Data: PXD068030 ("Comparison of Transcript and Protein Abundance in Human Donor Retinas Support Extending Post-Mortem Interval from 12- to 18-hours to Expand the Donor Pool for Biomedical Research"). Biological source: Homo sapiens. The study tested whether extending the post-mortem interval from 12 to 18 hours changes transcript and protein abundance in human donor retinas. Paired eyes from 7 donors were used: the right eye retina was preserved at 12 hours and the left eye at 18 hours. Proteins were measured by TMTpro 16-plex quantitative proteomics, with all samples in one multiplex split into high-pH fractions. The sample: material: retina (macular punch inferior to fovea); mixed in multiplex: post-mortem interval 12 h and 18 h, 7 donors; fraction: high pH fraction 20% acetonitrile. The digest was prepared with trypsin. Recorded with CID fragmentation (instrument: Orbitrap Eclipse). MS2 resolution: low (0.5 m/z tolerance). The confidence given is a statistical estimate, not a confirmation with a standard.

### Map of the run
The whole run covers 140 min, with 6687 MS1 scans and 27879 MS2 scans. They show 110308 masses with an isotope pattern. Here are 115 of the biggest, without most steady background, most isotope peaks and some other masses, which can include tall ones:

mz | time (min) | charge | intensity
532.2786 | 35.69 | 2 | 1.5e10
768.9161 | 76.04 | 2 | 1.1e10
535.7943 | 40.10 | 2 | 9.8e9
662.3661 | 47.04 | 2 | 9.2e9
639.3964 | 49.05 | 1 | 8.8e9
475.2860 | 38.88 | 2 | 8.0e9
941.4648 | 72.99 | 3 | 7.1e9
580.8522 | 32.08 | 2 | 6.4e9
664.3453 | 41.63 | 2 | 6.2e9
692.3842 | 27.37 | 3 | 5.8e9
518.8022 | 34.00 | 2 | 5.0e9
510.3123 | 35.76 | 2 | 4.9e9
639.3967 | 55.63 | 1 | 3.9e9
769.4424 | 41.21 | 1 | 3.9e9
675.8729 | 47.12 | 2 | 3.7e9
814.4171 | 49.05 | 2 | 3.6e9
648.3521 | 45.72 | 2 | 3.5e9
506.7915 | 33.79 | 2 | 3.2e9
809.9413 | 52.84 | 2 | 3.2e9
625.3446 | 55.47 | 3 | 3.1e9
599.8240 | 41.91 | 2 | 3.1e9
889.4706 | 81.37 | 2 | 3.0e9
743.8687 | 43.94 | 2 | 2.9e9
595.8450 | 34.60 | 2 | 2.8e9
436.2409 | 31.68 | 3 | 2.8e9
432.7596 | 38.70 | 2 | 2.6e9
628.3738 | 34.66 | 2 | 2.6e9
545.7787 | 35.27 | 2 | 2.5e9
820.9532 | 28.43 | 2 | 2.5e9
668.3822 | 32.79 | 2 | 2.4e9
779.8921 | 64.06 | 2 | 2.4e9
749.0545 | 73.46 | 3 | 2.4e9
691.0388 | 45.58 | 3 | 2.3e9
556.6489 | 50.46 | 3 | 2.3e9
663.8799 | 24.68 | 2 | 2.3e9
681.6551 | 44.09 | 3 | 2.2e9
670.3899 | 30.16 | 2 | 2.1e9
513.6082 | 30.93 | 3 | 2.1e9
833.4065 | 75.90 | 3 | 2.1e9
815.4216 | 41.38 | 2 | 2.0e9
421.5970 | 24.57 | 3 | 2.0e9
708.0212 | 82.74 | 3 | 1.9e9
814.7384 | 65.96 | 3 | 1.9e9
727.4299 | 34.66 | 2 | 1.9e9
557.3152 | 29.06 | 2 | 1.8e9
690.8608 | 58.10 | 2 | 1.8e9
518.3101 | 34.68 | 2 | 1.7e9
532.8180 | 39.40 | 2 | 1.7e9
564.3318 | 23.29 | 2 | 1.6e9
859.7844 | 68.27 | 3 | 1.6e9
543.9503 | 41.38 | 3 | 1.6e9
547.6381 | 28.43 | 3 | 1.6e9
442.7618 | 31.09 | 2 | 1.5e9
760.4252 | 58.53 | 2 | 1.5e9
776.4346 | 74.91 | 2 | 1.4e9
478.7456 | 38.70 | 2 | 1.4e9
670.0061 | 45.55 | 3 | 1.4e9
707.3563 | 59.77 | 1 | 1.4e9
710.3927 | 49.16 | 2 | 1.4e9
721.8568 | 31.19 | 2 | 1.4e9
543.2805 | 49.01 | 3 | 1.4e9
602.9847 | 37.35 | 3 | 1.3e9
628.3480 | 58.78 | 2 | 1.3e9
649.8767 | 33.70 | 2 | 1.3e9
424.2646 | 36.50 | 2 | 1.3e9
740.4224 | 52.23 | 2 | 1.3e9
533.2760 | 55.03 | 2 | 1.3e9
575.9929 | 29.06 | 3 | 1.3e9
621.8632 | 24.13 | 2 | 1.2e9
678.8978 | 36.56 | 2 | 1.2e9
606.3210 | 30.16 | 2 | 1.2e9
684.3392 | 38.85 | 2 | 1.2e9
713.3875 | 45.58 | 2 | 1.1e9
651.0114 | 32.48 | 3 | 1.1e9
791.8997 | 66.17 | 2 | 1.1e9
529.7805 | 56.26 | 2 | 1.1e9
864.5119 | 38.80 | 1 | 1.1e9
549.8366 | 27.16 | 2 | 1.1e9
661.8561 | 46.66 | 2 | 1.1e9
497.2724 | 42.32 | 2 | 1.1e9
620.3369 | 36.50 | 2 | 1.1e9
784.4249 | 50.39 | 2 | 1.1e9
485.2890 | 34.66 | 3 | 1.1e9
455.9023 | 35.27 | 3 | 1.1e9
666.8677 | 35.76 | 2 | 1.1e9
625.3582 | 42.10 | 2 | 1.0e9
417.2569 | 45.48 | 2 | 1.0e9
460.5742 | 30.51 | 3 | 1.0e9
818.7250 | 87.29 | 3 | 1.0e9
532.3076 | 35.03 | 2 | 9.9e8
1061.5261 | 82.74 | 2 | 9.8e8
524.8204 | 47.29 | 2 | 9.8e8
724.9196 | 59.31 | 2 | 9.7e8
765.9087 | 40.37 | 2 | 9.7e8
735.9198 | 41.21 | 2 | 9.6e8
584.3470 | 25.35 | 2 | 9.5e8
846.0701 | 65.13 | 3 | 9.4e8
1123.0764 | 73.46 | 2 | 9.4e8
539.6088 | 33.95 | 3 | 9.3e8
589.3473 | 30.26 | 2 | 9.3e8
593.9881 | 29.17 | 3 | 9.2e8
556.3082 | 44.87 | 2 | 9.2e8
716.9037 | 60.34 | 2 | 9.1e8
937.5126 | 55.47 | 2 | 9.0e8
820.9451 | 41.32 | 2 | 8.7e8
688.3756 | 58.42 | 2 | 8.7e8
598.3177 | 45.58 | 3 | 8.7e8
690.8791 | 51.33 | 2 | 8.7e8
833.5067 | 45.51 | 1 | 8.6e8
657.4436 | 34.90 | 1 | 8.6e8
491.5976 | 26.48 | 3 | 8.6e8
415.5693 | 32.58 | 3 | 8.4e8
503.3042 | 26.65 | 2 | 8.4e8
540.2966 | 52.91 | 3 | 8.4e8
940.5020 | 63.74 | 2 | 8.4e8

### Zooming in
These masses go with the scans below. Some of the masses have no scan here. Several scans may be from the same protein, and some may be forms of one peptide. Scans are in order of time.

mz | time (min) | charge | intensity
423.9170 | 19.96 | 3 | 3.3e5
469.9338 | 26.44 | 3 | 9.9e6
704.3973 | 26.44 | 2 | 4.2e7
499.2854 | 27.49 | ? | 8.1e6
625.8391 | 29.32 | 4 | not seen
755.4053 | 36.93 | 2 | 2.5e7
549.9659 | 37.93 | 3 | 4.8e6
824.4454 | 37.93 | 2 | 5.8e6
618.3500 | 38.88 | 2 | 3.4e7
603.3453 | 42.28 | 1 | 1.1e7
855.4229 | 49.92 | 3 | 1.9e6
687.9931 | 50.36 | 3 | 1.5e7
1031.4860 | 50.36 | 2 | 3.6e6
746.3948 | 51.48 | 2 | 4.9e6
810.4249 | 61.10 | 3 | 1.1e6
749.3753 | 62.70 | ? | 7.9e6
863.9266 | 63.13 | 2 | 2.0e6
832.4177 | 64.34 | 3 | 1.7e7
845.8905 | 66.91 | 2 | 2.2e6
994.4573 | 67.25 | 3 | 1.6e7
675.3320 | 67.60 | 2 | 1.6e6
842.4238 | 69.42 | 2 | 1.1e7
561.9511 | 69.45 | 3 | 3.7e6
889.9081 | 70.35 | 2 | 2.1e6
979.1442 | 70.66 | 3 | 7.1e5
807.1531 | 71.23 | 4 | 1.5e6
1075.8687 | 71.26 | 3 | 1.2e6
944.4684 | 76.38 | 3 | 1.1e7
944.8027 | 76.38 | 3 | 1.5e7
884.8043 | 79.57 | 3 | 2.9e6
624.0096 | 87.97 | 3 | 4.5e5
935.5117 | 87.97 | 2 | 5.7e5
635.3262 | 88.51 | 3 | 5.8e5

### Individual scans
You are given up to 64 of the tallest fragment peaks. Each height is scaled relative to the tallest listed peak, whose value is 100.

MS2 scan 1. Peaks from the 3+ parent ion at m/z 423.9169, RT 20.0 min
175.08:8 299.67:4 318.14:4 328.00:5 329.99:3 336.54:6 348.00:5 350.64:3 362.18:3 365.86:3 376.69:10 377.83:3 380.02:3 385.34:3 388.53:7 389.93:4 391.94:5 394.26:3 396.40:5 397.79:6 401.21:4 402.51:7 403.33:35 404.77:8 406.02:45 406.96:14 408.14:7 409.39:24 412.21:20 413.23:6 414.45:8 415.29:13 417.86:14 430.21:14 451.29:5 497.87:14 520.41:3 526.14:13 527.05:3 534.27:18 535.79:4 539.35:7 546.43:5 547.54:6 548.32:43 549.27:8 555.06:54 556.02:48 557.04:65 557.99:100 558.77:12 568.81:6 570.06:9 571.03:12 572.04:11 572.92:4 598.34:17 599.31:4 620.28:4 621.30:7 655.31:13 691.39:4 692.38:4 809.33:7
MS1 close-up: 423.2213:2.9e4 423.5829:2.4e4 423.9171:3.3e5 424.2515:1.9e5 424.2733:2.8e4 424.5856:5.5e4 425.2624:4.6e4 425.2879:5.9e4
Best hit: (+304.21)-RPNPAPGTR (prob. 99%)
Protein: Leucine-rich repeat protein SHOC-2 (SHOC2, Q9UQ13)
Peak annotations: y1 (175.08) | y6++ (299.67) | b4-NH3++ or b4-H2O++ (376.69) | b4++ (385.34) | parent-H2O+++ (417.86) | y4 (430.21) | b7++ (497.87) | b8++ (548.32) | y6 (598.34) | y6 iso1 (599.31) | b3-NH3 (655.31) | y8 (809.33)

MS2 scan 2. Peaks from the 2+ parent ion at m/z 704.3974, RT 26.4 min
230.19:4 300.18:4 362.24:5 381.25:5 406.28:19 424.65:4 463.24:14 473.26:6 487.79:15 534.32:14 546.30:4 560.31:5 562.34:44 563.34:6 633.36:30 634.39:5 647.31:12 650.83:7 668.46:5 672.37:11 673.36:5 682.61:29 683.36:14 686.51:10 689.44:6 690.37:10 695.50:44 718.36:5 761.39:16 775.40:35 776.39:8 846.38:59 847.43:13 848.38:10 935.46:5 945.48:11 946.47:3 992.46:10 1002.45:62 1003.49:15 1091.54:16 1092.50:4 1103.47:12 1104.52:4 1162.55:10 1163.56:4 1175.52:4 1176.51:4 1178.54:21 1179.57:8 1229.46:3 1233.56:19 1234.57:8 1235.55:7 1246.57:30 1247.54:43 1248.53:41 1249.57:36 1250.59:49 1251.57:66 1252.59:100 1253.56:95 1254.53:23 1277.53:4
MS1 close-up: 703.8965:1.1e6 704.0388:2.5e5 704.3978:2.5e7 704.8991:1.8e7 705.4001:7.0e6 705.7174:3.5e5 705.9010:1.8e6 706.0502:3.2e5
Best hit: (+304.21)-TGVAGASSGVAAR (prob. 99%)
Protein: Regulator of G-protein signaling 9-binding protein (RGS9BP, Q6ZS82)
Peak annotations: y3-NH3 (300.18) | b1 (406.28) | b2 (463.24) | y5 (473.26) | a3 (534.32) | y6 (560.31) | b3 (562.34) | b3 iso1 (563.34) | b4 (633.36) | b4 iso1 (634.39) | y7 (647.31) | b5-H2O (672.37) | b5 (690.37) | parent-H2O++ (695.50) | y8 (718.36) | b6 (761.39) | y9 (775.40) | y9 iso1 (776.39) | y10 (846.38) | y10 iso1 (847.43) | b8 (935.46) | y11 (945.48) | y11 iso1 (946.47) | b9 (992.46) | y12 (1002.45) | y12 iso1 (1003.49) | b10 (1091.54) | b10 iso1 (1092.50) | b11 (1162.55) | b11 iso1 (1163.56) | b12 (1233.56) | b12 iso1 (1234.57)

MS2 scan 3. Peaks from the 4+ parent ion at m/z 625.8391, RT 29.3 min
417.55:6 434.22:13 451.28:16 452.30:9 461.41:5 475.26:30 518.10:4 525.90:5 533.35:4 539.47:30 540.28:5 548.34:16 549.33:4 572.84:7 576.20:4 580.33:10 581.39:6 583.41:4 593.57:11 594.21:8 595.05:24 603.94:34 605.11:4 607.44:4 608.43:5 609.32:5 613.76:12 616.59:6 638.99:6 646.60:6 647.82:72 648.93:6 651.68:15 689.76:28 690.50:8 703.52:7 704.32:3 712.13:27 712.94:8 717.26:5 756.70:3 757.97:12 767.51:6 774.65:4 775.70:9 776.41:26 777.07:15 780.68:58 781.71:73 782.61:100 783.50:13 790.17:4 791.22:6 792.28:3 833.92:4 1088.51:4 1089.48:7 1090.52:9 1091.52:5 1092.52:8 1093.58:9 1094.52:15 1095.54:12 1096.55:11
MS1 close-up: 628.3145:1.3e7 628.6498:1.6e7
Best hit: (+304.21)-EERDDETDEPK(+304.21)PK(+304.21) (prob. 99%)
Protein: Cell division cycle and apoptosis regulator protein 1 (CCAR1, Q8IX12)
Peak annotations: b1 (434.22) | y1 (451.28) | b5++ or y7+++ (475.26) | y4++ or b6++ (539.47) | y2 (548.34) | y2 iso1 (549.33) | y5++ (603.94) | b8++ (647.82) | y12+++ (689.76) | y7++ or b9++ (712.13) | y8++ (776.41) | y9++ (833.92)

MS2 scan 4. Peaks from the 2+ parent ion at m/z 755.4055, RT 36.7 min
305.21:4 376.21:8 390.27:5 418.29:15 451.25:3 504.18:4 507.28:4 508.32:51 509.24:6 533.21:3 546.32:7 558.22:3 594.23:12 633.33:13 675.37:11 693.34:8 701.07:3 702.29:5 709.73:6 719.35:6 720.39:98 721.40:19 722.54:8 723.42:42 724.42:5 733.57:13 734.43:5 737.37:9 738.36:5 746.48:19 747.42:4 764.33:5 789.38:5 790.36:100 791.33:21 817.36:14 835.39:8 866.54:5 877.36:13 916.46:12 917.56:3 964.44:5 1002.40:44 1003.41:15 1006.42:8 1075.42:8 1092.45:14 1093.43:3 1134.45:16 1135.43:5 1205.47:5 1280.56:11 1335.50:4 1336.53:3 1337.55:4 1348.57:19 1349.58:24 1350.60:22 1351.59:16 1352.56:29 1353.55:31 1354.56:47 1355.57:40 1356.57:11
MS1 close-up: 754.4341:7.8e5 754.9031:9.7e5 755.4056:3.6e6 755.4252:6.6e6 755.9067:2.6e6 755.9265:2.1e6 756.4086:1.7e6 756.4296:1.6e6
Best hit: (+304.21)-AQELAVSTC(+57.02)AR (prob. 90%)
Protein: Regulator of G-protein signaling 9-binding protein (RGS9BP, Q6ZS82)
Peak annotations: b1 (376.21) | b2 (504.18) | y4 (507.28) | y5 (594.23) | b3 (633.33) | y6 (693.34) | y7 (764.33) | a5 (789.38) | b5 (817.36) | y8 (877.36) | b6 (916.46) | b6 iso1 (917.56) | y9 (1006.42) | y10 (1134.45) | y10 iso1 (1135.43) | b10 (1335.50) | b10 iso1 (1336.53)

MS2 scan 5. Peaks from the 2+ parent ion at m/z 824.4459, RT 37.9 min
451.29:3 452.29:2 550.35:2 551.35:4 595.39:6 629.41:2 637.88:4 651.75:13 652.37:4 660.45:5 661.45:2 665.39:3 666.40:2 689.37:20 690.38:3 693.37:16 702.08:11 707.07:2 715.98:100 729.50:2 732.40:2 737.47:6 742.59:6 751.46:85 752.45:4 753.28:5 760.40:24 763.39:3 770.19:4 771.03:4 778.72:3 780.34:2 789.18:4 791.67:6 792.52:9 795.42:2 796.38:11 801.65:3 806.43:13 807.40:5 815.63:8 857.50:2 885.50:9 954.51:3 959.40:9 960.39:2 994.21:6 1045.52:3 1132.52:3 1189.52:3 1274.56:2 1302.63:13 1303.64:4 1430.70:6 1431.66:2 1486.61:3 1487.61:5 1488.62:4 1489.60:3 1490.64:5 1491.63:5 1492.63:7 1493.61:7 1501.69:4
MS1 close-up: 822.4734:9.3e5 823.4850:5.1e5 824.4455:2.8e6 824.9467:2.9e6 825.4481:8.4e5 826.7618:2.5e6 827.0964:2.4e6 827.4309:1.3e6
Best hit: (+304.21)-RVEPVC(+57.02)SGLQAQ (prob. 99%)
Protein: MICOS complex subunit MIC25 (CHCHD6, Q9BRQ6)
Peak annotations: b9++ (651.75) | b3 (689.37) | b3 iso1 (690.38) | b10++ (715.98) | b11++ (751.46) | y7 (763.39) | a5 (857.50) | b5 (885.50) | y9 (959.40) | y9 iso1 (960.39) | b6 (1045.52) | b7 (1132.52) | b8 (1189.52) | b9 (1302.63) | b9 iso1 (1303.64) | b10 (1430.70) | b10 iso1 (1431.66) | b11 (1501.69)

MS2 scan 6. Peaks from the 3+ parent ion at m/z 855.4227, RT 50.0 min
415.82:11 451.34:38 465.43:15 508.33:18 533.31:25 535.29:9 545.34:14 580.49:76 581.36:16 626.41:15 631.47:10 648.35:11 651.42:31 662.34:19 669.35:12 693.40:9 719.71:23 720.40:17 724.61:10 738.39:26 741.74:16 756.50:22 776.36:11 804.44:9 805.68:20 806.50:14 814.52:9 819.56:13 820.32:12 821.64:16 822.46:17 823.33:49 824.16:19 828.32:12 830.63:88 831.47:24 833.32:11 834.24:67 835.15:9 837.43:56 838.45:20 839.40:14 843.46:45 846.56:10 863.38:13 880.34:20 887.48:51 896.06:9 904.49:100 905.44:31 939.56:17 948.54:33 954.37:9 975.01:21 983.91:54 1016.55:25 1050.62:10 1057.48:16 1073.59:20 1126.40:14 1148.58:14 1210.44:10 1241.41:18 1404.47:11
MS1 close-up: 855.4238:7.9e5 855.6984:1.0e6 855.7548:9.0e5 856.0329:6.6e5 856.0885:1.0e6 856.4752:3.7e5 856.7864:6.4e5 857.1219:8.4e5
Best hit: (+304.21)-VEEGGGAPFC(+57.02)SADGSTSAEK(+304.21) (prob. 99%)
Protein: Junctional cadherin 5-associated protein (JCAD, Q9P266)
Peak annotations: y1 (451.34) | b2 (533.31) | y2 (580.49) | y2 iso1 (581.36) | y3 (651.42) | b3 (662.34) | y4-H2O (720.40) | y4 (738.39) | b5 (776.36) | y13++ (830.63) | b15++ (863.38) | b7 (904.49) | b7 iso1 (905.44) | b17-H2O++ (948.54) | b18-H2O++ (983.91) | y18++ (1016.55) | b19++ (1057.48) | b9 (1148.58)

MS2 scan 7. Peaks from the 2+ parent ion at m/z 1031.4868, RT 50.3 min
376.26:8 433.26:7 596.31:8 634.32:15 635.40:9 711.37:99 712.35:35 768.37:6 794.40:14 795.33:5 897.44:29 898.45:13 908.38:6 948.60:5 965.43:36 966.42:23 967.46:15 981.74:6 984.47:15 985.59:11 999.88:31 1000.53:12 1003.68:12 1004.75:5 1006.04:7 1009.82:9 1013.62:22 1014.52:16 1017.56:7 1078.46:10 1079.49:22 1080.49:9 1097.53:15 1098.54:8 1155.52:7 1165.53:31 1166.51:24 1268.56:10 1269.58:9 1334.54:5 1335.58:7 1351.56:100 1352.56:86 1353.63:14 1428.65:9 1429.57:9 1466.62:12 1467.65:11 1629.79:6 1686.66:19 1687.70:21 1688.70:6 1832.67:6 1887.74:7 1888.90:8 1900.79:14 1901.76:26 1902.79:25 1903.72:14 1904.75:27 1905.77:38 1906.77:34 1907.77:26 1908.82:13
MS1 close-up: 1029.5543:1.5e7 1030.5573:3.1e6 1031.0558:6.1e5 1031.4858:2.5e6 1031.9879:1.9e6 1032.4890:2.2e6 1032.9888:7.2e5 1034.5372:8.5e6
Best hit: (+304.21)-AGYDGESIGNC(+57.02)PFSQR (prob. 99%)
Protein: Chloride intracellular channel protein 6 (CLIC6, Q96NY7)
Peak annotations: b1 (376.26) | b2 (433.26) | b3 (596.31) | y5 (634.32) | b4 (711.37) | b4 iso1 (712.35) | b5 (768.37) | y6 (794.40) | y6 iso1 (795.33) | b6 (897.44) | b6 iso1 (898.45) | y7 (908.38) | y8 (965.43) | b7 (984.47) | b7 iso1 (985.59) | y9 (1078.46) | b8-H2O (1079.49) | b8-H2O iso1 (1080.49) | b8 (1097.53) | b8 iso1 (1098.54) | y10 (1165.53) | y10 iso1 (1166.51) | b10 (1268.56) | b10 iso1 (1269.58) | y12-NH3 (1334.54) | y12 (1351.56) | y12 iso1 (1352.56) | b11 (1428.65) | b11 iso1 (1429.57) | y13 (1466.62) | y13 iso1 (1467.65) | y14 (1629.79) | y15 (1686.66) | y15 iso1 (1687.70) | b15 (1887.74) | b15 iso1 (1888.90)

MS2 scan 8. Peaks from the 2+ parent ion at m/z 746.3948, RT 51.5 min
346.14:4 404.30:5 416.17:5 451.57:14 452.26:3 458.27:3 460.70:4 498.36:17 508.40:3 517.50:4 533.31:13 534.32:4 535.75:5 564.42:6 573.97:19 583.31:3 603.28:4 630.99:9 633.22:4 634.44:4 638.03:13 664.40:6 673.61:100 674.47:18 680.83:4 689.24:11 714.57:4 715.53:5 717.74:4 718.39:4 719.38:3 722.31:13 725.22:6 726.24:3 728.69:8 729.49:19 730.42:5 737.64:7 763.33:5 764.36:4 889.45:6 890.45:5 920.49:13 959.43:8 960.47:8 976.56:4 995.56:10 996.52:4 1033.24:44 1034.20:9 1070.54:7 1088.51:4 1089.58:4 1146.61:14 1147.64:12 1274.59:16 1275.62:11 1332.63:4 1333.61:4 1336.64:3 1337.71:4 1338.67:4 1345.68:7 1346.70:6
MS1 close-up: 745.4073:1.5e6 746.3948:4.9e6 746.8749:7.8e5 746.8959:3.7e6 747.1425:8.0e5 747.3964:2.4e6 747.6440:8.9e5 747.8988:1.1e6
Compared with scan 5, the neutral mass is about 156.10 Da lighter. Recurring here: scan 5's y7 and y9. Moved by the same mass: that scan's b3 to 533.31 (b2 here), b5 to 729.49 (b4 here), b6 to 889.45 (b5 here), b7 to 976.56 (b6 here), b9 to 1146.61 (b8 here).
Best hit: (+304.21)-VEPVC(+57.02)SGLQAQ (prob. 99%)
Protein: MICOS complex subunit MIC25 (CHCHD6, Q9BRQ6)
Peak annotations: y3 (346.14) | b1 (404.30) | b2 (533.31) | b2 iso1 (534.32) | y6 (603.28) | b4 (729.49) | b4 iso1 (730.42) | y7 (763.33) | b5 (889.45) | b5 iso1 (890.45) | y9 (959.43) | b6 (976.56) | y10-H2O (1070.54) | y10 (1088.51) | b8 (1146.61) | b8 iso1 (1147.64) | b9 (1274.59) | b9 iso1 (1275.62) | b10 (1345.68) | b10 iso1 (1346.70)

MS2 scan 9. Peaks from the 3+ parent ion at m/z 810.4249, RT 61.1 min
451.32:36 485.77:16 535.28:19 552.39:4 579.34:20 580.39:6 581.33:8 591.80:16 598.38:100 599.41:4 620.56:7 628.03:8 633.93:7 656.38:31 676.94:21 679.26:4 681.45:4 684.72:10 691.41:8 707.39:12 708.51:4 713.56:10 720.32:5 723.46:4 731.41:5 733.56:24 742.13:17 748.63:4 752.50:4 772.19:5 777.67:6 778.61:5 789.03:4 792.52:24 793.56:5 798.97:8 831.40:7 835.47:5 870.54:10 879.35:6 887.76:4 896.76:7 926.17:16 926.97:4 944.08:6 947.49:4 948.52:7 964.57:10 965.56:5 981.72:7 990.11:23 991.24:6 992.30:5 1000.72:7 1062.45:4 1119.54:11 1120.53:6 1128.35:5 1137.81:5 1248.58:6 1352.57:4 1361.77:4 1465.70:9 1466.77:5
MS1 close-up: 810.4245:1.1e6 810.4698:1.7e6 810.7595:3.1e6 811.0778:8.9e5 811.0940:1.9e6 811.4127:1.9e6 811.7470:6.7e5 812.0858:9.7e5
Best hit: (+304.21)-AASPPASAS(+79.97)DLIEQQQK(+304.21) (prob. 45%) or (+304.21)-AAS(+79.97)PPASASDLIEQQQK(+304.21) (prob. 40%) or (+304.21)-AASPPAS(+79.97)ASDLIEQQQK(+304.21) (prob. 10%)
Localization is not certain.
Protein: Striatin-interacting protein 1 (STRIP1, Q5VSL9)
Peak annotations for the leading candidate: y1 (451.32) | y2 (579.34) | y2 iso1 (580.39) | b11-H3PO4++ (628.03) | b11++ (676.94) | b12-H3PO4++ (684.72) | y3 (707.39) | y3 iso1 (708.51) | y10-H3PO4++ (723.46) | b12++ (733.56) | y4 (835.47) | b15++ (926.17) | y5-NH3 (947.49) | y14++ (948.52) | y5 (964.57) | y5 iso1 (965.56) | b16++ (990.11) | b11 (1352.57) | b12 (1465.70) | b12 iso1 (1466.77)

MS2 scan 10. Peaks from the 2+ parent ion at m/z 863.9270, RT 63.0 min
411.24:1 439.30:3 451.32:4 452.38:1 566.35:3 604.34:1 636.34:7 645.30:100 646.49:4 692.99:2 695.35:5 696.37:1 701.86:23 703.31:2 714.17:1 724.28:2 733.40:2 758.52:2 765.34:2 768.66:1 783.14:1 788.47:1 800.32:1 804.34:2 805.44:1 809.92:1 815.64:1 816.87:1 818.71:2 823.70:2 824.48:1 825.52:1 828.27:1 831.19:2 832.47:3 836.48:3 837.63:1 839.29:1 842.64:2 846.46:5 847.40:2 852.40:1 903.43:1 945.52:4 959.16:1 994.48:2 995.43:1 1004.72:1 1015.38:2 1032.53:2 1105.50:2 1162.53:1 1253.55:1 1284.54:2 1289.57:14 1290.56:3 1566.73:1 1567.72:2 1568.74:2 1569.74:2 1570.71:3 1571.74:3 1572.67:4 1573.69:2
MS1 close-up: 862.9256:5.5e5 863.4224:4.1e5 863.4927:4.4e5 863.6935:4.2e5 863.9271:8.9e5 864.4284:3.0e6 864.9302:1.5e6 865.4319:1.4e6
Best hit: (+304.21)-GLEEAVESAC(+57.02)AMR (prob. 65%)
Protein: Isoleucine--tRNA ligase, mitochondrial (IARS2, Q9NSE4), if the peptide is right
Peak annotations: y6 (695.35) | y6 iso1 (696.37) | b4 (733.40)

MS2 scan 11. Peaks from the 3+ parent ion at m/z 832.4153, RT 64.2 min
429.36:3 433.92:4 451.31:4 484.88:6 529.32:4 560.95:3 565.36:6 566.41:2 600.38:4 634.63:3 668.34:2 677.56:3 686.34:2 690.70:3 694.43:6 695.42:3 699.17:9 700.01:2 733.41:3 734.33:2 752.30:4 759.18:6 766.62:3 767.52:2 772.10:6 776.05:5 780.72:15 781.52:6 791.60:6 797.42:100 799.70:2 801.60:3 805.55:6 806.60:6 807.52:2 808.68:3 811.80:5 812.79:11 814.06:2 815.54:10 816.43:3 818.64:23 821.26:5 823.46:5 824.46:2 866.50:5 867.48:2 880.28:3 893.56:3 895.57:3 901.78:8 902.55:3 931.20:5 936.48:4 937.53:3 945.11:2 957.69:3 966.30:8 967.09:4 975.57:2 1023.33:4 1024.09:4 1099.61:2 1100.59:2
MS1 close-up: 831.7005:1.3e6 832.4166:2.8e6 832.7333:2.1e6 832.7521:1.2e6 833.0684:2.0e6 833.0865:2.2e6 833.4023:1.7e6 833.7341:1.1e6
Best hit: unknown

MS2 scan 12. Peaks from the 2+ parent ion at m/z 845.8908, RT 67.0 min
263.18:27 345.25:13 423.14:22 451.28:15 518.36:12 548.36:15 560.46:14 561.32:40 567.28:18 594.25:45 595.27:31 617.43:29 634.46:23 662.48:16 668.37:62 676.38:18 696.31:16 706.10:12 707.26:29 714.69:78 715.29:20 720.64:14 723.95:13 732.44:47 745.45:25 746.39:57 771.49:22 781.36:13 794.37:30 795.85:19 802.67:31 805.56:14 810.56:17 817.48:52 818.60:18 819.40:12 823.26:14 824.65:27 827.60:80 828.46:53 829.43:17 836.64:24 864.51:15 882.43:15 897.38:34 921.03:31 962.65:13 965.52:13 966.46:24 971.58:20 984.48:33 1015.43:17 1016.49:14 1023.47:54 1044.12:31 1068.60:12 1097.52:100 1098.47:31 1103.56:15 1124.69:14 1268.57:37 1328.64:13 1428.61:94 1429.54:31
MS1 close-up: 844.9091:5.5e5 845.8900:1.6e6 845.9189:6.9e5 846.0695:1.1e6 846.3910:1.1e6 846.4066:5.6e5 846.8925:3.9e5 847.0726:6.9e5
Compared with scan 7, the neutral mass is about 371.19 Da lighter. The peaks in common include scan 7's b6, b7, b8, b10 and b11. Shifted by that mass: that scan's y5 to 263.18 (y2 here), y6 to 423.14 (y3 here), y8 to 594.25 (y5 here), y9 to 707.26 (y6 here), y10 to 794.37 (y7 here).
Best hit: (+304.21)-AGYDGESIGNC(+57.02)PF (prob. 75%)
Protein: Chloride intracellular channel protein 6 (CLIC6, Q96NY7), if the peptide is right
Peak annotations: y2 (263.18) | y3 (423.14) | y5 (594.25) | y6 (707.26) | y7 (794.37) | b6 (897.38) | b7-H2O (966.46) | b7 (984.48) | b8 (1097.52) | b8 iso1 (1098.47) | b10 (1268.57) | b11 (1428.61) | b11 iso1 (1429.54)

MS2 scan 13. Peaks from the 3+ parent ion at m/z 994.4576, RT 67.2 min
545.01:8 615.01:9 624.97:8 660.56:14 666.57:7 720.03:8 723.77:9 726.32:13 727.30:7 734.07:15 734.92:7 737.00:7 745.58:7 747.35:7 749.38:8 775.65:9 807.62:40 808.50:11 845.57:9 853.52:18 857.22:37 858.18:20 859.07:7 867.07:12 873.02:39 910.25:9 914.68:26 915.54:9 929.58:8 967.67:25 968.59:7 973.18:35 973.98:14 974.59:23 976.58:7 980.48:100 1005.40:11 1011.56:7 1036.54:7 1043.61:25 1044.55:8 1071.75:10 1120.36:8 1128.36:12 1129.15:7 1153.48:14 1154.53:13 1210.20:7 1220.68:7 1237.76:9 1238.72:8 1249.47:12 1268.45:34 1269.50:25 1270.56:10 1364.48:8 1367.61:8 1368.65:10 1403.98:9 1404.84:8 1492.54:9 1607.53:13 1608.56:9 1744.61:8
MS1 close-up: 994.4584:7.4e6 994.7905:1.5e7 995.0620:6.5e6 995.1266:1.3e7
Best hit: (+304.21)-VTSFR(+0.98)DLIHDQDEDEEEEEGQR (prob. 80%)
Protein: NSFL1 cofactor p47 (NSFL1C, Q9UNZ2), if the peptide is right
Peak annotations: b10++ (745.58) | y6 (747.35) | b12++ (867.07) | y14++ (873.02) | y15++ (929.58) | y8 (1005.40) | b6 (1011.56) | y17++ (1043.61) | y9 (1120.36) | b8-NH3 (1220.68) | b8 (1237.76) | b8 iso1 (1238.72) | y10 (1249.47) | y11 (1364.48) | b21++ (1403.98) | y12 (1492.54) | y13 (1607.53) | y13 iso1 (1608.56) | y14 (1744.61)

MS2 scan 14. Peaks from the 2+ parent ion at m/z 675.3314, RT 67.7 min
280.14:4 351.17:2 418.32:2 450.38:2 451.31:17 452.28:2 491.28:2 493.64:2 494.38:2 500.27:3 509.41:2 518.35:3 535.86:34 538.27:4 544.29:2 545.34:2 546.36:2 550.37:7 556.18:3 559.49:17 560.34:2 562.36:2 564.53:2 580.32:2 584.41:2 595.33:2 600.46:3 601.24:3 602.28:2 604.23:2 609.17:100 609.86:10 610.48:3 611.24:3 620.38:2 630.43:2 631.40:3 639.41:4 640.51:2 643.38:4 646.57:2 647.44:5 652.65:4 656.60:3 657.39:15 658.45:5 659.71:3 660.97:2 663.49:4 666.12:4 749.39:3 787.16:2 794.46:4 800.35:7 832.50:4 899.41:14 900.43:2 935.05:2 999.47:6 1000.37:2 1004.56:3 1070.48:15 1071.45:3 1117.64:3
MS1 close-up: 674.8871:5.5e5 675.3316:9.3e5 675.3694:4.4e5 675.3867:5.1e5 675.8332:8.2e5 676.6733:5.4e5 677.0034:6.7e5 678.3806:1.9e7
Best hit: no confident match

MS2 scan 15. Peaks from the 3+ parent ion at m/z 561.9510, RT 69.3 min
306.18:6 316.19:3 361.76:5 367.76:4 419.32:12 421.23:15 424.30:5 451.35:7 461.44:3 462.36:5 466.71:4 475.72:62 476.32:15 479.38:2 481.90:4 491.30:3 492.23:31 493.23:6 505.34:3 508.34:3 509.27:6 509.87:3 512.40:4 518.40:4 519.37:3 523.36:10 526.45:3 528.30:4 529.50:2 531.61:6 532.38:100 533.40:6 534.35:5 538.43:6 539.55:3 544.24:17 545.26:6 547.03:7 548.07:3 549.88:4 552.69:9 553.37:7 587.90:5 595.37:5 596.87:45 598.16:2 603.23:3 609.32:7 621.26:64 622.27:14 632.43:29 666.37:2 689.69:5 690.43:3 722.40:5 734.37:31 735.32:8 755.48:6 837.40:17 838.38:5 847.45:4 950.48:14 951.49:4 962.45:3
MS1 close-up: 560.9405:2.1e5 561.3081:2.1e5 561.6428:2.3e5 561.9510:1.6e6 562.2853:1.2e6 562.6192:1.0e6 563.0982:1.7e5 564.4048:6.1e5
Best hit: (+304.21)-SGC(+57.02)LDLLEADMR (prob. 99%)
Protein: Regulator of G-protein signaling 9-binding protein (RGS9BP, Q6ZS82)
Peak annotations: y2 (306.18) | y6++ (367.76) | b5++ (419.32) | y3 (421.23) | y7++ (424.30) | b6++ (475.72) | y4 (492.23) | y4 iso1 (493.23) | b7-H2O++ (523.36) | b7++ (532.38) | y9++ (538.43) | b8++ (596.87) | y5-H2O (603.23) | b3 (609.32) | y5 (621.26) | y5 iso1 (622.27) | b9++ (632.43) | b4 (722.40) | y6 (734.37) | y6 iso1 (735.32) | b5 (837.40) | b5 iso1 (838.38) | y7 (847.45) | b6 (950.48) | b6 iso1 (951.49) | y8 (962.45)

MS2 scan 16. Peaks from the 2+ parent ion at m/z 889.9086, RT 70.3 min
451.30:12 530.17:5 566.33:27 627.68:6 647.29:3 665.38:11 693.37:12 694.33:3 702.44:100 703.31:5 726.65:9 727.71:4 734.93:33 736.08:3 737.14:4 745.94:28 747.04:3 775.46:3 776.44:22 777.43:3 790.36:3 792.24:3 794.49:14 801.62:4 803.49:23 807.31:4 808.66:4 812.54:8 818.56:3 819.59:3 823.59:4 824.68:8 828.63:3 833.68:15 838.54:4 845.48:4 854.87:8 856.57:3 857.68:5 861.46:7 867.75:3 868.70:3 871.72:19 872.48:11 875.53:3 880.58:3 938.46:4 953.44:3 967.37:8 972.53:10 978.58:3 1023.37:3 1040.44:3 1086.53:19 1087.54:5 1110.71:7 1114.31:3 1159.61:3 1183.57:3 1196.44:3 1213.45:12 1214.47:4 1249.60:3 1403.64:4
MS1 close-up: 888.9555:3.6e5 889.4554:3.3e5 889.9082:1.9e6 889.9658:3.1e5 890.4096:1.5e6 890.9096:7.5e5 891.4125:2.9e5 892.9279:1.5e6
Best hit: (+42.01)-MDSPGYNC(+57.02)FVDK(+304.21) (prob. 99%)
Protein: TBC1 domain family member 24 (TBC1D24, Q9ULP9)
Peak annotations: y1 (451.30) | b5 (530.17) | y2 (566.33) | y3-H2O (647.29) | y3 (665.38) | b6 or y9-H2O++ (693.37) | y9++ (702.44) | y10++ (745.94) | y4-H2O or y11-H2O++ (794.49) | y11++ (803.49) | b7 (807.31) | y4 (812.54) | b8 (967.37) | y5 (972.53) | y6 (1086.53) | y6 iso1 (1087.54) | b9 (1114.31) | b10-NH3 (1196.44) | b10 (1213.45) | b10 iso1 (1214.47) | y7 (1249.60) | y9 (1403.64)

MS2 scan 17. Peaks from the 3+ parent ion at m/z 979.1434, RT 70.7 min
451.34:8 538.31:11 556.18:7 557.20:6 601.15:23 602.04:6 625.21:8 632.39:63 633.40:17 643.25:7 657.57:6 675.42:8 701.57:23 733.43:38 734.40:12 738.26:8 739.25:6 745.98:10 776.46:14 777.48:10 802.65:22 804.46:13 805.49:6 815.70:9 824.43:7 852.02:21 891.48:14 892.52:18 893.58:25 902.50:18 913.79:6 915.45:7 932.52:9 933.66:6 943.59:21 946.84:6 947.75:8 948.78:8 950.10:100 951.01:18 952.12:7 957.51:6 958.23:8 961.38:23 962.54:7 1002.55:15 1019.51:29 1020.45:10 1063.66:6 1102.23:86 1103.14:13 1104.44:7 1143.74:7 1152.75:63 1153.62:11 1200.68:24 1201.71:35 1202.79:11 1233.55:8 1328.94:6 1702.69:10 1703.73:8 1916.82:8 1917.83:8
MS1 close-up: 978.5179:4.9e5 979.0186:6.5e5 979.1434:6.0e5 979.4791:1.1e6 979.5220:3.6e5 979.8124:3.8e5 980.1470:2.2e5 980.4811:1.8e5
Best hit: (+304.21)-ASFYEDGGDEDIVTISQATPSSVSR (prob. 90%)
Protein: NSFL1 cofactor p47 (NSFL1C, Q9UNZ2)
Peak annotations: y6 (632.39) | y6 iso1 (633.40) | y7 (733.43) | y7 iso1 (734.40) | b11++ (745.98) | b12++ (802.65) | y8 (804.46) | y8 iso1 (805.49) | b13++ (852.02) | b14-H2O++ (893.58) | b5 (902.50) | y9-NH3 (915.45) | y9 (932.52) | y9 iso1 (933.66) | b15-H2O++ (950.10) | b16++ or y10-NH3 (1002.55) | y10 (1019.51) | y10 iso1 (1020.45) | b18++ (1102.23) | b19-H2O++ (1143.74) | b19++ (1152.75) | y12 (1233.55) | b13 (1702.69) | b13 iso1 (1703.73) | b15 (1916.82) | b15 iso1 (1917.83)

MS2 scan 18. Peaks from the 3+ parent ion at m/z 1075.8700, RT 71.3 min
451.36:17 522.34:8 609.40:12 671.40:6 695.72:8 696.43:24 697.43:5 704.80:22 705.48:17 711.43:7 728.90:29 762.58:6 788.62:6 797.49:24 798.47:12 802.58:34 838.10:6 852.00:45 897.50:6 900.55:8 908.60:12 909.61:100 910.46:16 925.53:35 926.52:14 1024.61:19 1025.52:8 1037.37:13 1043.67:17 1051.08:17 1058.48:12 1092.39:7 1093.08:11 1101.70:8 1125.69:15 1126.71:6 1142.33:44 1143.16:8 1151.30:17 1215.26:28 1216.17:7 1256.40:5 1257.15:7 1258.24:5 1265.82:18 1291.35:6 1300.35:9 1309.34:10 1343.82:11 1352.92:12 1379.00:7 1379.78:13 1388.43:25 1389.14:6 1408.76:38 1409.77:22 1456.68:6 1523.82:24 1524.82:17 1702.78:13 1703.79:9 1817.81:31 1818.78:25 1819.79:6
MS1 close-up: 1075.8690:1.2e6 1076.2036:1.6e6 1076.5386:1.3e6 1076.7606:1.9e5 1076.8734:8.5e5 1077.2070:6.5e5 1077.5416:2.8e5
Best hit: (+304.21)-HGPDATEAEEDFVDPWTVQTSSAK(+304.21) (prob. 99%)
Protein: Tryptophan--tRNA ligase, cytoplasmic (WARS1, P23381)
Peak annotations: y1 (451.36) | y2 (522.34) | y3 (609.40) | b10++ (671.40) | y4 (696.43) | y4 iso1 (697.43) | b4 (711.43) | b11++ (728.90) | y11++ (762.58) | y5 (797.49) | y5 iso1 (798.47) | b12++ (802.58) | b13++ (852.00) | b14-H2O++ (900.55) | y6-NH3 (908.60) | b14++ (909.61) | y6 (925.53) | y6 iso1 (926.52) | y7 (1024.61) | y7 iso1 (1025.52) | b16++ (1051.08) | b17++ (1101.70) | y8 (1125.69) | y8 iso1 (1126.71) | b18-H2O++ (1142.33) | b18++ (1151.30) | b19++ (1215.26) | b20++ (1265.82) | b21-H2O++ (1300.35) | b21++ (1309.34) | b22-H2O++ (1343.82) | b22++ (1352.92) | b23++ (1388.43) | y10 (1408.76) | y10 iso1 (1409.77) | b11 (1456.68) | y11 (1523.82) | y11 iso1 (1524.82) | b13 (1702.78) | b13 iso1 (1703.79) | b14 (1817.81) | b14 iso1 (1818.78)

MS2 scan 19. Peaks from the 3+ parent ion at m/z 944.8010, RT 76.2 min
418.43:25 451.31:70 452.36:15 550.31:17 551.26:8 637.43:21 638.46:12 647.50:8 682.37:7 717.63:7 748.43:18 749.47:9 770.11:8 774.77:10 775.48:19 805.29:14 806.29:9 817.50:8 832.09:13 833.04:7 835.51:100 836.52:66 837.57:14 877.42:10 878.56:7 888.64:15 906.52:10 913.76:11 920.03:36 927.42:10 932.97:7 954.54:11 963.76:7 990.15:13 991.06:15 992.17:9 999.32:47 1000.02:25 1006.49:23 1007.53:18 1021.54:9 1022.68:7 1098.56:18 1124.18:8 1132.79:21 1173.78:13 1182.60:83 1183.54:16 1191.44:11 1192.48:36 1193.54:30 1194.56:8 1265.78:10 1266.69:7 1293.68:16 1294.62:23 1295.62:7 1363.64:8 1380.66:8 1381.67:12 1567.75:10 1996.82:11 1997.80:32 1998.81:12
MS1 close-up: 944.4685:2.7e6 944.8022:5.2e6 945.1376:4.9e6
Best hit: (+304.21)-Q(+0.98)TDVEEWTSWDEDAPTSVK(+304.21) (prob. 55%) or (+304.21)-QTDVEEWTSWDEDAPTSVK(+304.21) at M+1 (prob. 35%)
The extra dalton could be deamidation or an isotope peak.
Protein: Receptor-binding cancer antigen expressed on SiSo cells (EBAG9, O00559)
Peak annotations for the leading candidate: y5++ (418.43) | y1 (451.31) | y1 iso1 (452.36) | y2 (550.31) | y2 iso1 (551.26) | y3 (637.43) | b9-H2O++ (682.37) | y11++ (770.11) | b10-H2O++ (775.48) | y5-H2O (817.50) | y5 (835.51) | y5 iso1 (836.52) | y6 (906.52) | y13++ (913.76) | b13++ (963.76) | b14++ (999.32) | y7 (1021.54) | b16++ (1098.56) | b18-H2O++ (1182.60) | y9 (1265.78) | y9 iso1 (1266.69) | b8 (1294.62) | b8 iso1 (1295.62) | b9-H2O (1363.64) | b9 (1381.67) | b10 (1567.75) | b14 (1997.80) | b14 iso1 (1998.81)

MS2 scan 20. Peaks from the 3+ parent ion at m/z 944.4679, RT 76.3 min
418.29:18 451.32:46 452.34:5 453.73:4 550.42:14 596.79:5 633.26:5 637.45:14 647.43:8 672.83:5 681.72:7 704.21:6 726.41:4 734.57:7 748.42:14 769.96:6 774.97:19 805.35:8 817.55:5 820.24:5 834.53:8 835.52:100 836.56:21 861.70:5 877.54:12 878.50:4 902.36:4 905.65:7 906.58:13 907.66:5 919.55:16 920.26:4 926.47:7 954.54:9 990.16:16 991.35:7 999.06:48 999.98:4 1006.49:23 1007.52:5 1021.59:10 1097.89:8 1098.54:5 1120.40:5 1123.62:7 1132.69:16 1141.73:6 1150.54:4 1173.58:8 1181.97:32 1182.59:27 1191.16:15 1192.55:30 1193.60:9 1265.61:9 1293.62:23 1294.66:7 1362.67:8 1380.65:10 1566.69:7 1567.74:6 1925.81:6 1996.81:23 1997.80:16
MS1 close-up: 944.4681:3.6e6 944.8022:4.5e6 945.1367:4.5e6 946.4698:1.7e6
Best hit: (+304.21)-QTDVEEWTSWDEDAPTSVK(+304.21) (prob. 99%)
Protein: Receptor-binding cancer antigen expressed on SiSo cells (EBAG9, O00559)
Peak annotations: y5++ (418.29) | y1 (451.32) | y1 iso1 (452.34) | y6++ (453.73) | y2 (550.42) | b7++ (596.79) | y9++ (633.26) | y3 (637.45) | y10++ (726.41) | b4 (748.42) | y11++ (769.96) | b10-H2O++ (774.97) | y5-H2O (817.55) | y5 (835.52) | y5 iso1 (836.56) | b5 (877.54) | b5 iso1 (878.50) | y6 (906.58) | y6 iso1 (907.66) | b13-H2O++ (954.54) | b14-H2O++ (990.16) | b14++ (999.06) | b6 (1006.49) | b6 iso1 (1007.52) | y7 (1021.59) | b16++ (1097.89) | b17-H2O++ or y8-H2O (1132.69) | b17++ (1141.73) | y8 (1150.54) | b18-H2O++ (1181.97) | b18++ or y18-H2O++ (1191.16) | b7 (1192.55) | b7 iso1 (1193.60) | y9 (1265.61) | b8 (1293.62) | b8 iso1 (1294.66) | b9-H2O (1362.67) | b9 (1380.65) | b10 (1566.69) | b10 iso1 (1567.74) | b13 (1925.81) | b14 (1996.81) | b14 iso1 (1997.80)

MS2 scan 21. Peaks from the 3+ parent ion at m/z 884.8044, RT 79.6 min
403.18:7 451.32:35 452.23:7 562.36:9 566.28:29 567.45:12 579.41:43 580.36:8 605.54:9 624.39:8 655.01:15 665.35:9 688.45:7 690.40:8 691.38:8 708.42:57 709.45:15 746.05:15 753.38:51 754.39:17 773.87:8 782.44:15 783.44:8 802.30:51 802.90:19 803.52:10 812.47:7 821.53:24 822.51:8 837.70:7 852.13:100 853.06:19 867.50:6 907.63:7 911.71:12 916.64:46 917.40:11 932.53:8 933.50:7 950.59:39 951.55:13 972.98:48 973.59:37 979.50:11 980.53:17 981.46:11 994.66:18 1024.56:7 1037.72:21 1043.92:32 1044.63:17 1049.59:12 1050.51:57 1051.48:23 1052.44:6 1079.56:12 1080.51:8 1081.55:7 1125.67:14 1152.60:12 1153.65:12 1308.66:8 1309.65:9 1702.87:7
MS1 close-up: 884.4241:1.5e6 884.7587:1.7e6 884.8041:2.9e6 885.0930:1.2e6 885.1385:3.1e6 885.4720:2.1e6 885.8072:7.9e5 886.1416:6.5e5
Best hit: (+304.21)-STMEPEAPDLDLVEIEQK(+304.21) (prob. 99%)
Protein: Sorting nexin-9 (SNX9, Q9Y5X1)
Peak annotations: y1 (451.32) | y1 iso1 (452.23) | y2-NH3 (562.36) | y2 (579.41) | y2 iso1 (580.36) | b3 (624.39) | b10++ (688.45) | y3-H2O (690.40) | y3 (708.42) | y3 iso1 (709.45) | b11++ (746.05) | b4 or y10++ (753.38) | b12++ or y11++ (802.30) | y4 (821.53) | y4 iso1 (822.51) | y12++ (837.70) | b13++ (852.13) | b14-H2O++ (907.63) | b14++ (916.64) | y5-H2O (932.53) | y5 (950.59) | y5 iso1 (951.55) | b15++ (972.98) | b6 (979.50) | b16++ (1037.72) | y6 (1049.59) | b7 (1050.51) | b7 iso1 (1051.48) | b13 (1702.87)

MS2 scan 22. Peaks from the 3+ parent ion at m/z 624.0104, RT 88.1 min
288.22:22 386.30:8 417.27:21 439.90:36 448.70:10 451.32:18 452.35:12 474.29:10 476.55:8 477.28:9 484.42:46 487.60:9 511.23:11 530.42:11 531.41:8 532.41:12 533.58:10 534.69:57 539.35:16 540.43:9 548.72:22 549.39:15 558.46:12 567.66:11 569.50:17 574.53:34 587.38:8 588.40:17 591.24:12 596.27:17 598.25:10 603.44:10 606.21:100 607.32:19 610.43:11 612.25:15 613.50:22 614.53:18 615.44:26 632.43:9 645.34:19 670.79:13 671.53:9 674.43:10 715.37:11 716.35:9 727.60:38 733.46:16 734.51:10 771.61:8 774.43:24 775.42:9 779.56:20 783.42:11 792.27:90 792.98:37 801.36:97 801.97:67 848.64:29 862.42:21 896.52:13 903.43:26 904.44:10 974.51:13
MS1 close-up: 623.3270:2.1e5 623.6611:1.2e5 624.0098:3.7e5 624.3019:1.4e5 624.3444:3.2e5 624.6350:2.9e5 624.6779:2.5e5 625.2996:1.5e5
Best hit: (+304.21)-TILTYAEEDLELR (prob. 90%)
Protein: Dedicator of cytokinesis protein 7 (DOCK7, Q96N67)
Peak annotations: y2 (288.22) | y3 (417.27) | b6++ (484.42) | y4 (530.42) | y9++ (569.50) | b8++ (613.50) | b3 (632.43) | y5 (645.34) | b9++ (670.79) | b10++ (727.60) | b4 (733.46) | b4 iso1 (734.51) | y6 (774.43) | y6 iso1 (775.42) | b11++ (792.27) | b12++ (848.64) | b5 (896.52) | y7 (903.43) | y7 iso1 (904.44) | y8 (974.51)

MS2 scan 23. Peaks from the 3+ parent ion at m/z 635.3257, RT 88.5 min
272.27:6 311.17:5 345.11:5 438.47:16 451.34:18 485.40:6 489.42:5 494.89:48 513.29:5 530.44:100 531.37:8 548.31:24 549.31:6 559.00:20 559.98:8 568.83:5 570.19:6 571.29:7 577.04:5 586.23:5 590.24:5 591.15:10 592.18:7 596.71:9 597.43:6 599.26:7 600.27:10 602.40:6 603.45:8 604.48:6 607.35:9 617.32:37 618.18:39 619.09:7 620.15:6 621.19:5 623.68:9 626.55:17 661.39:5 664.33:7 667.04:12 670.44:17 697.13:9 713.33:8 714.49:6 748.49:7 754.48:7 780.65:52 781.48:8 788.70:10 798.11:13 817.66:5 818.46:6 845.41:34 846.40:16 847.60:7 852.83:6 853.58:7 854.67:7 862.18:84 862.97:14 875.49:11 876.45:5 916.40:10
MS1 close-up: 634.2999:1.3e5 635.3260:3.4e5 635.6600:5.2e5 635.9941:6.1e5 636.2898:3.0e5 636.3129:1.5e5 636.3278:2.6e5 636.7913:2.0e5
Best hit: (+304.21)-DIVDAGLAGDTNLYY (prob. 90%)
Protein: THO complex subunit 5 (THOC5, Q13769)
Peak annotations: y2 (345.11) | b6++ (438.47) | b7++ (494.89) | b8++ (530.44) | b9++ (559.00) | b10-H2O++ (607.35) | b11++ (667.04) | b13++ (780.65) | b5 (818.46) | y7 (845.41) | y7 iso1 (846.40) | b14++ (862.18) | b6 (875.49) | b6 iso1 (876.45) | y8 (916.40)

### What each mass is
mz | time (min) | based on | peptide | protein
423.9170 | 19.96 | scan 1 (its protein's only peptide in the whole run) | (+304.21)-RPNPAPGTR | SHOC2 (rests on one peptide)
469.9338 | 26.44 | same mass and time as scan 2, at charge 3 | (+304.21)-TGVAGASSGVAAR | RGS9BP
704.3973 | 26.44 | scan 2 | (+304.21)-TGVAGASSGVAAR | RGS9BP
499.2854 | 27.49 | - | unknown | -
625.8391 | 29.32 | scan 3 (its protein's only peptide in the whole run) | (+304.21)-EERDDETDEPK(+304.21)PK(+304.21) | CCAR1 (rests on one peptide)
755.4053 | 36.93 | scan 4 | (+304.21)-AQELAVSTC(+57.02)AR | RGS9BP
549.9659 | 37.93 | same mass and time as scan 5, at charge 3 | (+304.21)-RVEPVC(+57.02)SGLQAQ | CHCHD6
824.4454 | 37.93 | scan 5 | (+304.21)-RVEPVC(+57.02)SGLQAQ | CHCHD6
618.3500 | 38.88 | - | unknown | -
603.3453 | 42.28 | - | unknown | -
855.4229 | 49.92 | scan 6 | (+304.21)-VEEGGGAPFC(+57.02)SADGSTSAEK(+304.21) | JCAD
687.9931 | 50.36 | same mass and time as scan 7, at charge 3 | (+304.21)-AGYDGESIGNC(+57.02)PFSQR | CLIC6
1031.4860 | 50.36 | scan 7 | (+304.21)-AGYDGESIGNC(+57.02)PFSQR | CLIC6
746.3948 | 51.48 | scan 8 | (+304.21)-VEPVC(+57.02)SGLQAQ | CHCHD6
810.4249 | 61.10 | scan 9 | (+304.21)-AASPPASAS(+79.97)DLIEQQQK(+304.21) (site uncertain) | STRIP1
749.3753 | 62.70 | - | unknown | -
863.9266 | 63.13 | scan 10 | (+304.21)-GLEEAVESAC(+57.02)AMR (uncertain) | IARS2, if the peptide is right
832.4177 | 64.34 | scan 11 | unknown | -
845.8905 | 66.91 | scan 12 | (+304.21)-AGYDGESIGNC(+57.02)PF (uncertain) | CLIC6, if the peptide is right
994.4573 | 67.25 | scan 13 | (+304.21)-VTSFR(+0.98)DLIHDQDEDEEEEEGQR (uncertain) | NSFL1C, if the peptide is right
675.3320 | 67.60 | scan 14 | unknown | -
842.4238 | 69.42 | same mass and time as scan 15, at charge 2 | (+304.21)-SGC(+57.02)LDLLEADMR | RGS9BP
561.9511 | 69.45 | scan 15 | (+304.21)-SGC(+57.02)LDLLEADMR | RGS9BP
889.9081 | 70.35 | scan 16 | (+42.01)-MDSPGYNC(+57.02)FVDK(+304.21) | TBC1D24
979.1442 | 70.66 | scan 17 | (+304.21)-ASFYEDGGDEDIVTISQATPSSVSR | NSFL1C
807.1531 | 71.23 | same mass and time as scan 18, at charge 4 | (+304.21)-HGPDATEAEEDFVDPWTVQTSSAK(+304.21) | WARS1
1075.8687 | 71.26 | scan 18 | (+304.21)-HGPDATEAEEDFVDPWTVQTSSAK(+304.21) | WARS1
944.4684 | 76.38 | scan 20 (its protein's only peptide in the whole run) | (+304.21)-QTDVEEWTSWDEDAPTSVK(+304.21) | EBAG9 (rests on one peptide)
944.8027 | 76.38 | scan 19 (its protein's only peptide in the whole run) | (+304.21)-Q(+0.98)TDVEEWTSWDEDAPTSVK(+304.21) (uncertain) | EBAG9 (rests on one peptide)
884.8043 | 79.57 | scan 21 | (+304.21)-STMEPEAPDLDLVEIEQK(+304.21) | SNX9
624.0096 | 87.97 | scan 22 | (+304.21)-TILTYAEEDLELR | DOCK7
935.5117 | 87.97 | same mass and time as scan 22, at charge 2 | (+304.21)-TILTYAEEDLELR | DOCK7
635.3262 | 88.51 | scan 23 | (+304.21)-DIVDAGLAGDTNLYY | THOC5

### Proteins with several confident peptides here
- Scans 2, 4 and 15: 3 peptides of Regulator of G-protein signaling 9-binding protein (RGS9BP, Q6ZS82). These scans cover residues 47-57, 83-94 and 115-127 of its 235 residues.
- Scans 5 and 8: 2 peptides of MICOS complex subunit MIC25 (CHCHD6, Q9BRQ6). These scans cover residues 192-203 of its 235 residues.